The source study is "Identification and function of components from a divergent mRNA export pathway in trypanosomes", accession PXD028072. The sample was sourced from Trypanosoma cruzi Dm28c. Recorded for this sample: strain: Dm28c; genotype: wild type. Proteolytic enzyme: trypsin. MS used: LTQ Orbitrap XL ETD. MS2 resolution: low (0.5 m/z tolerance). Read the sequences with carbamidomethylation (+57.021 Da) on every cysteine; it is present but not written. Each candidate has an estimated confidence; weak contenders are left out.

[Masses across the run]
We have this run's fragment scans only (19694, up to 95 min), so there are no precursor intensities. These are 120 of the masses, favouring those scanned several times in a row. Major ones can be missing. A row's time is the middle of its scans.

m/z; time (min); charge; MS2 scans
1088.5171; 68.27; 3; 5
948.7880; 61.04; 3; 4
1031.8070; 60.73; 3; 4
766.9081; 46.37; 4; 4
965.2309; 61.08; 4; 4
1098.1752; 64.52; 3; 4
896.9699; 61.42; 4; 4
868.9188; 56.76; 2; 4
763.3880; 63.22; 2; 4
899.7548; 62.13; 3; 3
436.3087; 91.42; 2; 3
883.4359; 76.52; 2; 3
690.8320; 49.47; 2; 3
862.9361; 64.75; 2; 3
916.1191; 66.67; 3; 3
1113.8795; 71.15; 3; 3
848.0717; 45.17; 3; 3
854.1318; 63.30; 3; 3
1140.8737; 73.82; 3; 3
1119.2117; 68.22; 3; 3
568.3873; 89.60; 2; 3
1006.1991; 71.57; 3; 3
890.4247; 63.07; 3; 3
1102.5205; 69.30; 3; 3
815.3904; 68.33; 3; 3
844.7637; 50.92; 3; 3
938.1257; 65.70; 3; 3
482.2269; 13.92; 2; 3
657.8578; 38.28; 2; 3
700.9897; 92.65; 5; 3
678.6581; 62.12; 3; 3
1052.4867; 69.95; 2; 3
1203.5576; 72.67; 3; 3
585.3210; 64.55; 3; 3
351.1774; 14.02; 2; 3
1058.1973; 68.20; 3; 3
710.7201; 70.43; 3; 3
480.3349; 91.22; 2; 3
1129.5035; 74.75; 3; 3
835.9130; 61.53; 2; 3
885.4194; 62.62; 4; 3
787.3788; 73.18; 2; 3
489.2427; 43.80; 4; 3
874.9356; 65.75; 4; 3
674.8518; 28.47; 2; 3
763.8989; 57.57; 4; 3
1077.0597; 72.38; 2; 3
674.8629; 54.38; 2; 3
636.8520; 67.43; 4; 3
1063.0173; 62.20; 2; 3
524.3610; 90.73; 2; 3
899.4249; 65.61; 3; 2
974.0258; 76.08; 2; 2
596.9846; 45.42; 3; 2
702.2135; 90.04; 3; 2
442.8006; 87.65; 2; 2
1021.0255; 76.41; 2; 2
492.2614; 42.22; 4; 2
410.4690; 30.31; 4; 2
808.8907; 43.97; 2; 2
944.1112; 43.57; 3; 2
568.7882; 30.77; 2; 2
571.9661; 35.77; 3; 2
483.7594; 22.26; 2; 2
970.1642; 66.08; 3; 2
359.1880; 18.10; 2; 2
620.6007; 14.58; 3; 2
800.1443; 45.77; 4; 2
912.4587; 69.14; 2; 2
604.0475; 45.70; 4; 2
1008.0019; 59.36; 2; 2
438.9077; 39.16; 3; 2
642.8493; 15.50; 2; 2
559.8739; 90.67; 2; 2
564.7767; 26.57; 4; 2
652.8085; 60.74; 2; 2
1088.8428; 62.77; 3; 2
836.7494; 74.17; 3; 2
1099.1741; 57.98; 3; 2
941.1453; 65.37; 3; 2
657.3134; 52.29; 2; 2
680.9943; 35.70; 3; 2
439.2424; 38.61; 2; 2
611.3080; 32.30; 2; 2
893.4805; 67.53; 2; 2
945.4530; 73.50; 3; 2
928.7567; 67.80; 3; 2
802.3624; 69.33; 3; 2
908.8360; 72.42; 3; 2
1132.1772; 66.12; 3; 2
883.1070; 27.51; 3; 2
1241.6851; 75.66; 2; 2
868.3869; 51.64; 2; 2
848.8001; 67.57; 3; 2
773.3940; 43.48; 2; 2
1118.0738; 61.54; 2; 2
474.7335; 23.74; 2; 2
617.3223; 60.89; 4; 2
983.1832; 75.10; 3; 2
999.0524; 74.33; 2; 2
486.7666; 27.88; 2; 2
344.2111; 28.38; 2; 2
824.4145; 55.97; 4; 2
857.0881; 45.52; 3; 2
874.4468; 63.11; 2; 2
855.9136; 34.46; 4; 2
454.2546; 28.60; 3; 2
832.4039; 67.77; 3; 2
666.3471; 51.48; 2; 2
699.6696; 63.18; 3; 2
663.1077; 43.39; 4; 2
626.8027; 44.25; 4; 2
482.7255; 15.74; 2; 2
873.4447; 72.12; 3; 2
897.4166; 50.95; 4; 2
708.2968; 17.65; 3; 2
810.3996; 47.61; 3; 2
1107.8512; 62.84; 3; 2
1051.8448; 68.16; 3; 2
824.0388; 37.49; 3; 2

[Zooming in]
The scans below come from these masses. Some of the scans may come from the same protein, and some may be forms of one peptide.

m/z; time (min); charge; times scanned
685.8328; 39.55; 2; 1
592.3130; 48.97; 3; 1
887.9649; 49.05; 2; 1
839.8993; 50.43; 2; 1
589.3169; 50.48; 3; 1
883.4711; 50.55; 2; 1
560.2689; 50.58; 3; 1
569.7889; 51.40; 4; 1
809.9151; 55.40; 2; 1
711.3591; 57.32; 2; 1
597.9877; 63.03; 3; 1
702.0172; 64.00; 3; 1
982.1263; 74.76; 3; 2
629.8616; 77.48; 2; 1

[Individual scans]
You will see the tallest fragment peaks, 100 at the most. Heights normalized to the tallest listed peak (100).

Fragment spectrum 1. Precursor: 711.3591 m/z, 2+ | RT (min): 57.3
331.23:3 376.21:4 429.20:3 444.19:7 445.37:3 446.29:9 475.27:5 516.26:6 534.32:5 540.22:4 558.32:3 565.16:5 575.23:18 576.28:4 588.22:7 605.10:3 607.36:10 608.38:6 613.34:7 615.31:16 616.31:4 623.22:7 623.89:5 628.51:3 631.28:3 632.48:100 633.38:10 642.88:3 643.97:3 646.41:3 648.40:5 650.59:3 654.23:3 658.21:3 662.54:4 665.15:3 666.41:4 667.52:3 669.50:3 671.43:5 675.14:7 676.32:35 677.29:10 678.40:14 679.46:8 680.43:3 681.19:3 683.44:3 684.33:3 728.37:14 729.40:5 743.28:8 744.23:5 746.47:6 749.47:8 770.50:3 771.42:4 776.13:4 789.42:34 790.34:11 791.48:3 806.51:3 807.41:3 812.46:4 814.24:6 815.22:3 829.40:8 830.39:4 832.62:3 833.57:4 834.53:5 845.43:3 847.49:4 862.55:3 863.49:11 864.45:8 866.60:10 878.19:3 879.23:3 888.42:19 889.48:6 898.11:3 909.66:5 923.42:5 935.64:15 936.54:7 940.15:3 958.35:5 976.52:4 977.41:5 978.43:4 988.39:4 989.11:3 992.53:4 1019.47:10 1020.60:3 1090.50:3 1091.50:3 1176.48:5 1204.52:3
Assignment: GTPFMVLTEEAAR (very strong)
Identified fragments:
ion	m/z
y4	446.29
y5	575.23
y6	676.32
y7	789.42
y8	888.42
y9	1019.47
y11^2	632.48
b5	534.32
b7	746.47
b8	847.49
b9	976.52
b11	1176.48
y4-NH3	429.20
y7-H2O	771.42
b5-H2O	516.26
b6-H2O	615.31
b7-H2O	728.37
b8-H2O	829.40
y5 13C	576.28
b6-H2O 13C	616.31
y6 13C	677.29
b7-H2O 13C	729.40
y7 13C	790.34
b8-H2O 13C	830.39
y8 13C	889.48
y9 13C	1020.60

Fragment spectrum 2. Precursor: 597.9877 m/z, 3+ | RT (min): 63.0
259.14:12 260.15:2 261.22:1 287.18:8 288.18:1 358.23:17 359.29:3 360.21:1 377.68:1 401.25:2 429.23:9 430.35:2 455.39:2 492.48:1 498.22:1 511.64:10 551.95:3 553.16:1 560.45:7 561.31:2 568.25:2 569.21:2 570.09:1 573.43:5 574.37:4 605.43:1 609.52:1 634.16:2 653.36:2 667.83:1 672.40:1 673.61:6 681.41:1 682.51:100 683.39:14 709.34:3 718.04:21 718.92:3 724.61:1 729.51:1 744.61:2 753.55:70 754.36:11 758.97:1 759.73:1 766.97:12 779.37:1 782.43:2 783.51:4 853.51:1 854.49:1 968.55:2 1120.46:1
Assignment: (+26.02)-LFAAPGGLADATINAAHR (strong)
Identified fragments:
ion	m/z
y5	568.25
y7	782.43
y14^2	682.51
y14^3	455.39
y15^2	718.04
y16^2	753.55
y17^3	551.95
b2	287.18
b3	358.23
b4	429.23
y16-H2O^2	744.61
a2	259.14
y10-H2O^2 or y10-NH3^2	511.64
b3 13C	359.29
b4 13C	430.35

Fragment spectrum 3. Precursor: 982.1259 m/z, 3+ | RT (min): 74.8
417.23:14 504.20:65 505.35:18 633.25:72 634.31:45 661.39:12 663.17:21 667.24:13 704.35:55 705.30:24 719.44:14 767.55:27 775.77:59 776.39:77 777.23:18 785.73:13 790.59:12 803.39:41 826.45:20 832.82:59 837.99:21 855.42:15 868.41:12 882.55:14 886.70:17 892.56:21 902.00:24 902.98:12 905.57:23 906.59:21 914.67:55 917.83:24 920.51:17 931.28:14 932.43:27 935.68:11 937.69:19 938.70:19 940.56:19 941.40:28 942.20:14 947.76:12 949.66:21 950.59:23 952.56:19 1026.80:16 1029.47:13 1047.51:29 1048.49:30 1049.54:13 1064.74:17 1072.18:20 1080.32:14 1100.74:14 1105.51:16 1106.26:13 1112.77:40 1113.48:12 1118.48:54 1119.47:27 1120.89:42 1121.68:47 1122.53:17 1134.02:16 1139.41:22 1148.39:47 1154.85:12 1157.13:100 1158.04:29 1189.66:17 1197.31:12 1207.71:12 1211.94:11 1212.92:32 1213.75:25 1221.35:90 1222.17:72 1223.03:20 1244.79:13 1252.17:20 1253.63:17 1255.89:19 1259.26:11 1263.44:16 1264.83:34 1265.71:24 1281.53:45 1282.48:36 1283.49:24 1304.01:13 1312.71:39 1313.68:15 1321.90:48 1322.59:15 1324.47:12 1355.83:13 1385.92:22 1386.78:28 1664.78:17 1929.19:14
Assignment: HVFNYDEEAFANLLYADEVAESLER (very strong)
Identified fragments:
ion	m/z
y3	417.23
y4	504.20
y5	633.25
y6	704.35
y7	803.39
y8	932.43
y9	1047.51
y10	1118.48
y11	1281.53
y16^2	920.51
b5	661.39
b9	1105.51
b12^2	719.44
b13^2	775.77
b14^2	832.82
b16^2	949.66
b19^2	1120.89
b21^2	1221.35
b22^2	1264.83
b24^2	1385.92
y9-H2O	1029.47
b16-H2O^2	940.56
y4 13C	505.35
y6 13C	705.30
y10 13C	1119.47
y11 13C	1282.48

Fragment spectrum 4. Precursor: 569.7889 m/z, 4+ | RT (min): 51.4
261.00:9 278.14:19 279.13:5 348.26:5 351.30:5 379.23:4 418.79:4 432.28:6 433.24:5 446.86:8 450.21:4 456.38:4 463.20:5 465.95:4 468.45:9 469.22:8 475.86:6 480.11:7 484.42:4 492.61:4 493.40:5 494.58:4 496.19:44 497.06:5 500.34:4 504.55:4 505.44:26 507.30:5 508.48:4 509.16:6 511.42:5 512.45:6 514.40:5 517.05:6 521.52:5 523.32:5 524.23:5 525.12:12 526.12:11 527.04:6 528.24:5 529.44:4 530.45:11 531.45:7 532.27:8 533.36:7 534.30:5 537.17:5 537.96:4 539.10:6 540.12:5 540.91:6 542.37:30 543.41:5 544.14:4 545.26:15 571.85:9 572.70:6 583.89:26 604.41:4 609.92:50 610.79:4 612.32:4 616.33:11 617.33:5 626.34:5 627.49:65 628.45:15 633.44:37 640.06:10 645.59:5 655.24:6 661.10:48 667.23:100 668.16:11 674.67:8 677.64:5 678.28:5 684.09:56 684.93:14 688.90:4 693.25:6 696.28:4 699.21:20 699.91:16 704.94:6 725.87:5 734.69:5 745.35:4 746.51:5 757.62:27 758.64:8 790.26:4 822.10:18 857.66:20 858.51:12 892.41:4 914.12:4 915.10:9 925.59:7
Assignment: YNTALAEM(+15.99)LSDDHLELIRR (very strong)
Identified fragments:
ion	m/z
y9^2	583.89
y10^2	627.49
y11^2	684.09
y12^2	757.62
y12^3	505.44
y13^2	822.10
y14^2	857.66
y15^3	609.92
y16^3	633.44
y17^3	667.23
b2	278.14
b3	379.23
b4	450.21
b2-NH3	261.00
b5-H2O	545.26
b6-H2O	616.33

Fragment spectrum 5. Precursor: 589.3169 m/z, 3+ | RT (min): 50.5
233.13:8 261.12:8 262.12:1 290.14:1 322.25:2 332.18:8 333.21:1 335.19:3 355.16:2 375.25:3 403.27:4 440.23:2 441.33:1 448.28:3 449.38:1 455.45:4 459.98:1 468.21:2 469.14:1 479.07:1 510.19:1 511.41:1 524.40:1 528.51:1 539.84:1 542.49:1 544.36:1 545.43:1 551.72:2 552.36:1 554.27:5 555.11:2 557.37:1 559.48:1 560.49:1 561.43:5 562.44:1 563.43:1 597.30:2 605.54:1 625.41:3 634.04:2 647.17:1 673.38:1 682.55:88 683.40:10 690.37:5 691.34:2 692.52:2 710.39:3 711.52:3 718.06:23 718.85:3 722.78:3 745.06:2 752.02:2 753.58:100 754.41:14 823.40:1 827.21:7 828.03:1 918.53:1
Compared with scan 2, this peptide measures about 26.01 Da lighter. Recurring here: that scan's y14^2, y14^3, y15^2, y16^2 and y17^3. Moved by the same mass: scan 2's b2 to 261.12, b3 to 332.18, b4 to 403.27.
Assignment: LFAAPGGLADATINAAHR (strong)
Identified fragments:
ion	m/z
y14^2	682.55
y14^3	455.45
y15^2	718.06
y16^2	753.58
y17^2	827.21
y17^3	551.72
b2	261.12
b3	332.18
b4	403.27
b10-H2O^2	448.28
a2	233.13
a4	375.25

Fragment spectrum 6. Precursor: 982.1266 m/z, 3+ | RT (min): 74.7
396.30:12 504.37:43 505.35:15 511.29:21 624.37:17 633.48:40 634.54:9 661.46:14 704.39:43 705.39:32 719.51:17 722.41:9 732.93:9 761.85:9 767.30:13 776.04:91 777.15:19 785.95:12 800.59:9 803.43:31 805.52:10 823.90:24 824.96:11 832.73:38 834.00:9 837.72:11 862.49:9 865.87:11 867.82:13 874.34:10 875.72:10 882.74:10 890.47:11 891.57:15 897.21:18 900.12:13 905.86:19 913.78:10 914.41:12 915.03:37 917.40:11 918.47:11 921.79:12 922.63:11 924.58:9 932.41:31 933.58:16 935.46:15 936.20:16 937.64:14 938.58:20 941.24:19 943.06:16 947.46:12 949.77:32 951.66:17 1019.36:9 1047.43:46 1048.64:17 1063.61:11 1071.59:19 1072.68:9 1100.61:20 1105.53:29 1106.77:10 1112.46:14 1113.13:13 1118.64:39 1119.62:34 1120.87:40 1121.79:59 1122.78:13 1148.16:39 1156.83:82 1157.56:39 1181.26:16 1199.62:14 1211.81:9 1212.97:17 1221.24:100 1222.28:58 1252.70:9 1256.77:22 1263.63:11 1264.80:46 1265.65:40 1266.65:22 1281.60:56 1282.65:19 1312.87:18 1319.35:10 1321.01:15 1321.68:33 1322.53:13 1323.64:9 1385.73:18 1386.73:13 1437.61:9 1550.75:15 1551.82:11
The same precursor as scan 3 and at about the same time. Recurring here: scan 3's y4, y5, y6, y7, y8, y9, y10 and y11.
Assignment: HVFNYDEEAFANLLYADEVAESLER (very strong)
Identified fragments:
ion	m/z
y4	504.37
y5	633.48
y6	704.39
y7	803.43
y8	932.41
y9	1047.43
y10	1118.64
y11	1281.60
b5	661.46
b9	1105.53
b10	1252.70
b12	1437.61
b12^2	719.51
b13	1550.75
b13^2	776.04
b14^2	832.73
b16^2	949.77
b18^2	1071.59
b19^2	1120.87
b20^2	1156.83
b21^2	1221.24
b22^2	1264.80
b24^2	1385.73
y11-H2O	1263.63
b15^2 or y8-H2O	914.41
y4 13C	505.35
y5 13C	634.54
y8 13C	933.58
y10 13C	1119.62
y11 13C	1282.65
b13 13C	1551.82

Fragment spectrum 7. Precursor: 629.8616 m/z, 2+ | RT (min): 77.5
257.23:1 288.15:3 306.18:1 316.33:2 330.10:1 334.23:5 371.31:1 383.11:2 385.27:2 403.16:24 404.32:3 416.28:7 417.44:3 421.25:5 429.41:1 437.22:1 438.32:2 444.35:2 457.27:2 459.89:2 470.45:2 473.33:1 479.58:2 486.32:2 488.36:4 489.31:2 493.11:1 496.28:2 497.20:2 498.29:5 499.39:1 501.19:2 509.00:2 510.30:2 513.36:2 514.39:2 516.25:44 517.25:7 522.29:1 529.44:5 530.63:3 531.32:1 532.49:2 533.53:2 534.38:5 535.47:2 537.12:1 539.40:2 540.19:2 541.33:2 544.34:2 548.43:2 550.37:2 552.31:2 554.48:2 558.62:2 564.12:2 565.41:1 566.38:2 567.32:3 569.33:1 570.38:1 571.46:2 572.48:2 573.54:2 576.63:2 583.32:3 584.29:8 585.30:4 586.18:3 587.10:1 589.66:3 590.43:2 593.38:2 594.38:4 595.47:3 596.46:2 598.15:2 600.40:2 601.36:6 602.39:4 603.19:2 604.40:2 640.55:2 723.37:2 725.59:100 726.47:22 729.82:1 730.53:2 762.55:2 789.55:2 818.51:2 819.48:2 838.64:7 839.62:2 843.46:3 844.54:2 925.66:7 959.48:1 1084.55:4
Assignment: (+42.01)-GSFSLPVLQLR (very strong)
Identified fragments:
ion	m/z
y2	288.15
y3	416.28
y4	529.44
y6	725.59
y7	838.64
y8	925.66
b3	334.23
b4	421.25
b5	534.38
b7	730.53
b8	843.46
b4-H2O	403.16
b5-H2O	516.25
b4-H2O 13C	404.32
b5-H2O 13C	517.25
y4 13C	530.63
b5 13C	535.47
y6 13C	726.47
y7 13C	839.62
b8 13C	844.54

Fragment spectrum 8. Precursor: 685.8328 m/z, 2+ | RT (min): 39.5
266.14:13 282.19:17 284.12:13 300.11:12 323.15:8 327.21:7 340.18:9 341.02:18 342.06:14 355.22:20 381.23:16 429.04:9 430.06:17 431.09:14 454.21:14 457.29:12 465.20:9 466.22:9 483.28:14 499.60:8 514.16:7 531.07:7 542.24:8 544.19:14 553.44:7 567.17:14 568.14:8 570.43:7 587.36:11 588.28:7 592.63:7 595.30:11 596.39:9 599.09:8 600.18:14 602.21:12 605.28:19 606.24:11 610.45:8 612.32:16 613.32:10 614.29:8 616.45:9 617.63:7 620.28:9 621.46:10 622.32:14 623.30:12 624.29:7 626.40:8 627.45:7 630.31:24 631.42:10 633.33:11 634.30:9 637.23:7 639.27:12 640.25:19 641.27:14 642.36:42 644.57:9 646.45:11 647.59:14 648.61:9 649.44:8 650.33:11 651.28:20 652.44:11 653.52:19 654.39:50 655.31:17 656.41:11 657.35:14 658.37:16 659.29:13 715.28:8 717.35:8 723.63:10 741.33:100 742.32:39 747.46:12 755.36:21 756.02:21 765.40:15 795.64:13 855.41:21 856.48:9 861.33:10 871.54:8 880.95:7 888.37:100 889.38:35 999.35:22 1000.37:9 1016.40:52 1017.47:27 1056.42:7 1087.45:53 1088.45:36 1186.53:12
Assignment: SPVAQFSSYQEK (very strong)
Identified fragments:
ion	m/z
y4	567.17
y5	654.39
y6	741.33
y7	888.37
y8	1016.40
y9	1087.45
y10	1186.53
y11^2	642.36
b3	284.12
b4	355.22
b5	483.28
b6	630.31
b7	717.35
y5-NH3	637.23
b3-H2O	266.14
b5-H2O	465.20
b5-NH3	466.22
b6-H2O	612.32
a4	327.21
b6 13C	631.42
y5 13C	655.31
y6 13C	742.32
y7 13C	889.38
y8 13C	1017.47
y9 13C	1088.45

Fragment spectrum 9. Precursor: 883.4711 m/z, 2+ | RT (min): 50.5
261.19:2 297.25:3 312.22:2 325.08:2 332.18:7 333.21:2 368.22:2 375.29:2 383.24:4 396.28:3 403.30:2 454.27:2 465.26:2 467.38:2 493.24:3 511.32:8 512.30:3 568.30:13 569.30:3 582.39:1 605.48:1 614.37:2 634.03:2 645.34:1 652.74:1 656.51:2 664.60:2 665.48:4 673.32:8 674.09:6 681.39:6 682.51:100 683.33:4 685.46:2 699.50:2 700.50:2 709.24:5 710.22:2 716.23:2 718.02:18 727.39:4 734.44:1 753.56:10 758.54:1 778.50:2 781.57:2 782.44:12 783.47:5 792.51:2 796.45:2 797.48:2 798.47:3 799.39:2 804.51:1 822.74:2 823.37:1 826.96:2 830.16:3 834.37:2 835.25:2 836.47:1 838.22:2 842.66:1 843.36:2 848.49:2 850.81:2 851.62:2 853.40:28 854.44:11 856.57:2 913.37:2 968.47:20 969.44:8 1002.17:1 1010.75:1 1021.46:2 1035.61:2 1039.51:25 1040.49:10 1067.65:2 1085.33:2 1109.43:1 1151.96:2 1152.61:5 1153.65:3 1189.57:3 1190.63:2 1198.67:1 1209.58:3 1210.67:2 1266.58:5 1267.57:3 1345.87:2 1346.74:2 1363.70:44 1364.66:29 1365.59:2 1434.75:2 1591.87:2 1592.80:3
The same neutral mass as scan 5, in a different charge state and at about the same time. The peaks in common include scan 5's b3, b4, y14^2, y15^2, y16^2 and y17^2.
Assignment: LFAAPGGLADATINAAHR (very strong)
Identified fragments:
ion	m/z
y3	383.24
y4	454.27
y5	568.30
y6	681.39
y7	782.44
y8	853.40
y9	968.47
y10	1039.51
y11	1152.61
y12	1209.58
y13	1266.58
y13^2	634.03
y14	1363.70
y14^2	682.51
y15^2	718.02
y16^2	753.56
y17^2	826.96
b3	332.18
b4	403.30
b7	614.37
b8	727.39
b9	798.47
b10	913.37
b13	1198.67
y14-NH3	1346.74
y5 13C	569.30
y7 13C	783.47
b9 13C	799.39
y8 13C	854.44
y9 13C	969.44
y10 13C	1040.49
y11 13C	1153.65
y12 13C	1210.67
y13 13C	1267.57
y14 13C	1364.66

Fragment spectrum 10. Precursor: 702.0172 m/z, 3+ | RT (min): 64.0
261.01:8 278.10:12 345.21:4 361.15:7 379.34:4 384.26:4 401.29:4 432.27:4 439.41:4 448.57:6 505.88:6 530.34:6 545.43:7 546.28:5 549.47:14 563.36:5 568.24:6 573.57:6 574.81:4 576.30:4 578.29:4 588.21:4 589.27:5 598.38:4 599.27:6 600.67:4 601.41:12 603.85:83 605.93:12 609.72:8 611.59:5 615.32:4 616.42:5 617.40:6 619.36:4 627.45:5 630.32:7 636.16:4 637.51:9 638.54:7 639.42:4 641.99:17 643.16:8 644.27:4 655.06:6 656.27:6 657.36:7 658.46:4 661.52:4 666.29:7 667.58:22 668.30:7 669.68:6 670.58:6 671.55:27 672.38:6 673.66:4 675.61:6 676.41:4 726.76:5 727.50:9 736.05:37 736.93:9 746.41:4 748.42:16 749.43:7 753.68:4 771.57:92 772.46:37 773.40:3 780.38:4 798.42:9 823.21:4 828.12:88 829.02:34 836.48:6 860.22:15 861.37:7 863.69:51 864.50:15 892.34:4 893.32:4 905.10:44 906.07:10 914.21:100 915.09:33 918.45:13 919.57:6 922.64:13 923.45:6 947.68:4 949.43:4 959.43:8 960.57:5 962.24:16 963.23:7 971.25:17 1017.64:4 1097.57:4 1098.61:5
Against scan 4, this peptide measures about 172.10 Da lighter. Shared peaks include scan 4's b2. Moved by the same mass, divided by the ion's charge: that scan's y12^2 to 671.55 (y11^2 here), y13^2 to 736.05 (y12^2 here), y14^2 to 771.57 (y13^2 here), y17^3 to 609.72 (y16^3 here).
Assignment: YNTALAEMLSDDHLELIR (very strong)
Identified fragments:
ion	m/z
y3	401.29
y4	530.34
y6	780.38
y9	1097.57
y9^2	549.47
y10^2	605.93
y11^2	671.55
y12^2	736.05
y13^2	771.57
y14^2	828.12
y15^2	863.69
y16^2	914.21
y16^3	609.72
y17^2	971.25
b2	278.10
b5	563.36
y16-H2O^2	905.10
y17-H2O^2	962.24

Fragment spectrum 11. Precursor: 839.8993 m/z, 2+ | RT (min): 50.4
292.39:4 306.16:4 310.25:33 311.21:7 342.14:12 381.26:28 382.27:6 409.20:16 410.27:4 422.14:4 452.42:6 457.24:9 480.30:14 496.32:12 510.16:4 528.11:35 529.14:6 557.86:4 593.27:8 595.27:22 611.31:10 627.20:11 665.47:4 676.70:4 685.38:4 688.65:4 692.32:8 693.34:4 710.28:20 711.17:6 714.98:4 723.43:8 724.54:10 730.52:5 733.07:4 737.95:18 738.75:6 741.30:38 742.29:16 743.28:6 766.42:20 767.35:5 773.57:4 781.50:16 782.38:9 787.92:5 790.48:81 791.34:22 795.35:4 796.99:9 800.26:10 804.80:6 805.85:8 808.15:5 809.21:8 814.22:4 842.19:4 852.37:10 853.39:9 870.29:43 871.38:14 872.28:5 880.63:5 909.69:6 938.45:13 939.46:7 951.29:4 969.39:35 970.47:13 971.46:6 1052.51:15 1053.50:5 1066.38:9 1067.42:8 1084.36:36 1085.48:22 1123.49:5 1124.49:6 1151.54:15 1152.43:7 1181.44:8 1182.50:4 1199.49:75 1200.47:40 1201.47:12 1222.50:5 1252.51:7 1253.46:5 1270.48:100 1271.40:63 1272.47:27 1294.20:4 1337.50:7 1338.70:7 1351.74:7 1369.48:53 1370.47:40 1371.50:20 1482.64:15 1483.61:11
Assignment: VPIVADDVENVADHGE (very strong)
Identified fragments:
ion	m/z
y3	342.14
y4	457.24
y5	528.11
y6	627.20
y7	741.30
y8	870.29
y9	969.39
y10	1084.36
y11	1199.49
y12	1270.48
y13	1369.48
y13^2	685.38
y14	1482.64
y15^2	790.48
b3	310.25
b4	409.20
b5	480.30
b6	595.27
b7	710.28
b9	938.45
b10	1052.51
b11	1151.54
b12	1222.50
b13	1337.50
b14^2	737.95
b15^2	766.42
y5-H2O	510.16
y8-H2O	852.37
y9-H2O	951.29
y10-H2O	1066.38
y11-H2O	1181.44
y12-H2O	1252.51
b7-H2O	692.32
a4	381.26
b4 13C	410.27
y5 13C	529.14
b7-H2O 13C	693.34
b7 13C	711.17
y7 13C	742.29
y8 13C	871.38
b9 13C	939.46
y9 13C	970.47
b10 13C	1053.50
y10 13C	1085.48
b11 13C	1152.43
y11-H2O 13C	1182.50
y11 13C	1200.47
y12 13C	1271.40
b13 13C	1338.70
y13 13C	1370.47
y14 13C	1483.61

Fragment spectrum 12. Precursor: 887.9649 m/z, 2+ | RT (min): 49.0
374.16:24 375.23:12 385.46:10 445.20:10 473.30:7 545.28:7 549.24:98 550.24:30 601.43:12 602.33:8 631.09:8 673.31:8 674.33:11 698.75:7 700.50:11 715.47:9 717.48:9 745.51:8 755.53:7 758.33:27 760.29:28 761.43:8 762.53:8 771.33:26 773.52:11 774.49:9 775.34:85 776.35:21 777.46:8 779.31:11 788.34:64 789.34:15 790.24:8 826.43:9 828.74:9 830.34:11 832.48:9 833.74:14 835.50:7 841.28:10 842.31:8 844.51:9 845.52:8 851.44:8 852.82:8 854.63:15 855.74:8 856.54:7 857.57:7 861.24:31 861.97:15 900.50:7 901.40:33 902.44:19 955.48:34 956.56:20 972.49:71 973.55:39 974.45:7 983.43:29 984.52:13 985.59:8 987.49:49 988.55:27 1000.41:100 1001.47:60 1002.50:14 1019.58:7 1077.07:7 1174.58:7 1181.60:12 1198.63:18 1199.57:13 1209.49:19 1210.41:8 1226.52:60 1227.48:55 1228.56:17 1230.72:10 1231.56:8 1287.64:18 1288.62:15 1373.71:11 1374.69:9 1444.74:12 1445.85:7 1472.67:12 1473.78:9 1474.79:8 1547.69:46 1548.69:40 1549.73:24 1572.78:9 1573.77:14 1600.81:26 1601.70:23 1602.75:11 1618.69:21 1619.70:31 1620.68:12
Assignment: RAPYGGGELVPEFVQR (very strong)
Identified fragments:
ion	m/z
y4	549.24
y6	775.34
y8	987.49
y11	1230.72
y12	1287.64
y14	1547.69
y15	1618.69
b5	545.28
b8	788.34
b9	901.40
b10	1000.41
b12	1226.52
b13	1373.71
b14	1472.67
b15	1600.81
y6-NH3	758.33
b8-NH3	771.33
b10-NH3	983.43
b12-NH3	1209.49
a8	760.29
a14	1444.74
a15	1572.78
y4 13C	550.24
y6 13C	776.35
b8 13C	789.34
b9 13C	902.44
b10-NH3 13C	984.52
y8 13C	988.55
b10 13C	1001.47
b12-NH3 13C	1210.41
b12 13C	1227.48
y11 13C	1231.56
y12 13C	1288.62
b13 13C	1374.69
b14 13C	1473.78
y14 13C	1548.69

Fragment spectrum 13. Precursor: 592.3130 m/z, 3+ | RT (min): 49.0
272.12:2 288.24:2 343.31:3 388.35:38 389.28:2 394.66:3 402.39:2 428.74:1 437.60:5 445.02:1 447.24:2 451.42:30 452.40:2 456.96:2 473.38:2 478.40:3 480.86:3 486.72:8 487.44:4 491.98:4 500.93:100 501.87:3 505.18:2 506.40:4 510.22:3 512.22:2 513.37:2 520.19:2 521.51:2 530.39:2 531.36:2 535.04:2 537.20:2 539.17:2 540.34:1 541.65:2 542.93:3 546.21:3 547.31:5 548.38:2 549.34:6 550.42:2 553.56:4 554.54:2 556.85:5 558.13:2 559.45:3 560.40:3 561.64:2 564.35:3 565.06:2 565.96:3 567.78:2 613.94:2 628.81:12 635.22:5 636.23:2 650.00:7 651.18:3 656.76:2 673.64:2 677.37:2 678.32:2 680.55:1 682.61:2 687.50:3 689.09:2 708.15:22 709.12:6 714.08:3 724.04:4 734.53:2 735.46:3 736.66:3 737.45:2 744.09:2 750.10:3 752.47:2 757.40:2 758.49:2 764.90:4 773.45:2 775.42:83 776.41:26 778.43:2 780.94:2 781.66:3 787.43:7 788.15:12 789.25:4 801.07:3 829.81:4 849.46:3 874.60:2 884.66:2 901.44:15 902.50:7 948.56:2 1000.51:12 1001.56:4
The same neutral mass as scan 12, in a different charge state and at about the same time. The peaks in common include scan 12's b9, b10 and y6.
Assignment: RAPYGGGELVPEFVQR (very strong)
Identified fragments:
ion	m/z
y5	678.32
y6	775.42
y6^2	388.35
b8^2	394.66
b9	901.44
b9^2	451.42
b10	1000.51
b10^2	500.93
y6-H2O	757.40
y6 13C	776.41
b9 13C	902.50
b10 13C	1001.56

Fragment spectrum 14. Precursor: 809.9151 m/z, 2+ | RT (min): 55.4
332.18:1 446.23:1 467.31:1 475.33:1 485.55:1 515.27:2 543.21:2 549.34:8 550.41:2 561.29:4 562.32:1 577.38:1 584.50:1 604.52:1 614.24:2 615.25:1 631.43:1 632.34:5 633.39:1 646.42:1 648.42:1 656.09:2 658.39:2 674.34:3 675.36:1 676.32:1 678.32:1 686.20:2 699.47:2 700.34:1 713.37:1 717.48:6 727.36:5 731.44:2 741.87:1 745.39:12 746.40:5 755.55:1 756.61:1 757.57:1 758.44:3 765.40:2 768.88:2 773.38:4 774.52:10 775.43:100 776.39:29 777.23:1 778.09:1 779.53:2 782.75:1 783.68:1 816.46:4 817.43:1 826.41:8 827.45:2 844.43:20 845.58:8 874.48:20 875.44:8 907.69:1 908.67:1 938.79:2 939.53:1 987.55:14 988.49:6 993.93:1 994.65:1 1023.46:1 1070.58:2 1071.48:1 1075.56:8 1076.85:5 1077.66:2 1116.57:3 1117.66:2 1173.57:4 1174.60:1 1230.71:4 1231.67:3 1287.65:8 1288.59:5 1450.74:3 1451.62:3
Relative to scan 12, this peptide measures about 156.10 Da lighter. The peaks in common include that scan's y4, y6, y8, y11 and y12. Shifted by that mass: scan 12's b8 to 632.34 (b7 here), b9 to 745.39 (b8 here), b10 to 844.43 (b9 here).
Assignment: APYGGGELVPEFVQR (very strong)
Identified fragments:
ion	m/z
y4	549.34
y6	775.43
y7	874.48
y8	987.55
y9	1116.57
y10	1173.57
y11	1230.71
y12	1287.65
y13	1450.74
y14^2	774.52
b7	632.34
b8	745.39
b9	844.43
y6-NH3	758.44
y14-H2O^2	765.40
b7-H2O	614.24
b8-H2O	727.36
b9-H2O	826.41
a9	816.46
y4 13C	550.41
b7-H2O 13C	615.25
b7 13C	633.39
b8 13C	746.40
y6 13C	776.39
b9-H2O 13C	827.45
b9 13C	845.58
y7 13C	875.44
y8 13C	988.49
y9 13C	1117.66
y10 13C	1174.60
y11 13C	1231.67
y12 13C	1288.59
y13 13C	1451.62

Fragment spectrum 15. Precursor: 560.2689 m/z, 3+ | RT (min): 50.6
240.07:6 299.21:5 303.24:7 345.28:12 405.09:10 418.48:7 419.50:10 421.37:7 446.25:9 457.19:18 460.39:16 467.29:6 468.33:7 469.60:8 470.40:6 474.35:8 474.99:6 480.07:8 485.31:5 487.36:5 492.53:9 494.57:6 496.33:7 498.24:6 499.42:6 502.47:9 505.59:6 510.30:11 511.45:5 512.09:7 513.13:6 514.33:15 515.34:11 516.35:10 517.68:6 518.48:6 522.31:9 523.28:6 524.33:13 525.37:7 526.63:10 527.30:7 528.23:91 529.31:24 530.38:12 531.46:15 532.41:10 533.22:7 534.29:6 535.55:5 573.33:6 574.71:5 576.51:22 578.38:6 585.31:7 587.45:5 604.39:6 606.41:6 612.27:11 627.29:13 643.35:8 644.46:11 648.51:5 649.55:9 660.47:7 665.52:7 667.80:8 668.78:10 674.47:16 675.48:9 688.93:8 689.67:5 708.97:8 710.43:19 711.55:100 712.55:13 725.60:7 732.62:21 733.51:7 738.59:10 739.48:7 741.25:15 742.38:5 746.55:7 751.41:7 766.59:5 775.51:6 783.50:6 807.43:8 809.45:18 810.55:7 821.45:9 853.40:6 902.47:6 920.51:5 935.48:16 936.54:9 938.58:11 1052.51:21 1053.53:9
The same neutral mass as scan 11, in a different charge state and at about the same time. Recurring here: that scan's b7, b9, b10, y4, y5, y6 and y7.
Assignment: VPIVADDVENVADHGE (very strong)
Identified fragments:
ion	m/z
y4	457.19
y5	528.23
y6	627.29
y7	741.25
y9^2	485.31
b7	710.43
b8	809.45
b9	938.58
b10	1052.51
b11^2	576.51
b9-H2O	920.51
y5 13C	529.31
y7 13C	742.38
b8 13C	810.55
b10 13C	1053.53

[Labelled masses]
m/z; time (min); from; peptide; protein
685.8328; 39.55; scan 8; SPVAQFSSYQEK; Proteasome subunit alpha type-1 (P92188)
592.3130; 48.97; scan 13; RAPYGGGELVPEFVQR; Uncharacterized protein (V5BFT5)
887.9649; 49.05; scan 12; RAPYGGGELVPEFVQR; Uncharacterized protein (V5BFT5)
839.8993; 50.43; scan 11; VPIVADDVENVADHGE; Uncharacterized protein (V5BFT5)
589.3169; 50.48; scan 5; LFAAPGGLADATINAAHR; Uncharacterized protein (V5BFT5)
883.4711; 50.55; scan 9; LFAAPGGLADATINAAHR; Uncharacterized protein (V5BFT5)
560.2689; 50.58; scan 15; VPIVADDVENVADHGE; Uncharacterized protein (V5BFT5)
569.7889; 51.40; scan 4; YNTALAEM(+15.99)LSDDHLELIRR; Uncharacterized protein (V5BFT5)
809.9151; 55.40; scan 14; APYGGGELVPEFVQR; Uncharacterized protein (V5BFT5)
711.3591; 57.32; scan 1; GTPFMVLTEEAAR; Proteasome subunit alpha type-1 (P92188)
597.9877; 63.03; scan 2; (+26.02)-LFAAPGGLADATINAAHR; Uncharacterized protein (V5BFT5)
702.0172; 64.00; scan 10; YNTALAEMLSDDHLELIR; Uncharacterized protein (V5BFT5)
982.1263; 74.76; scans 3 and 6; HVFNYDEEAFANLLYADEVAESLER; Uncharacterized protein (V5BFT5)
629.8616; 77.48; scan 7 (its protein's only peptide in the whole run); (+42.01)-GSFSLPVLQLR; Uncharacterized protein (V5BLD3) (rests on one peptide)

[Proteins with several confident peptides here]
- Scans 1 and 8: 2 peptides of Proteasome subunit alpha type-1 (P92188). These scans cover residues 52-63 and 219-231 of its 265 residues.
- Scans 2, 3, 4, 5, 6, 9, 10, 11, 12, 13, 14 and 15: 7 peptides of Uncharacterized protein (TCDM_04821, V5BFT5). These scans cover residues 142-201 and 213-246 of its 246 residues.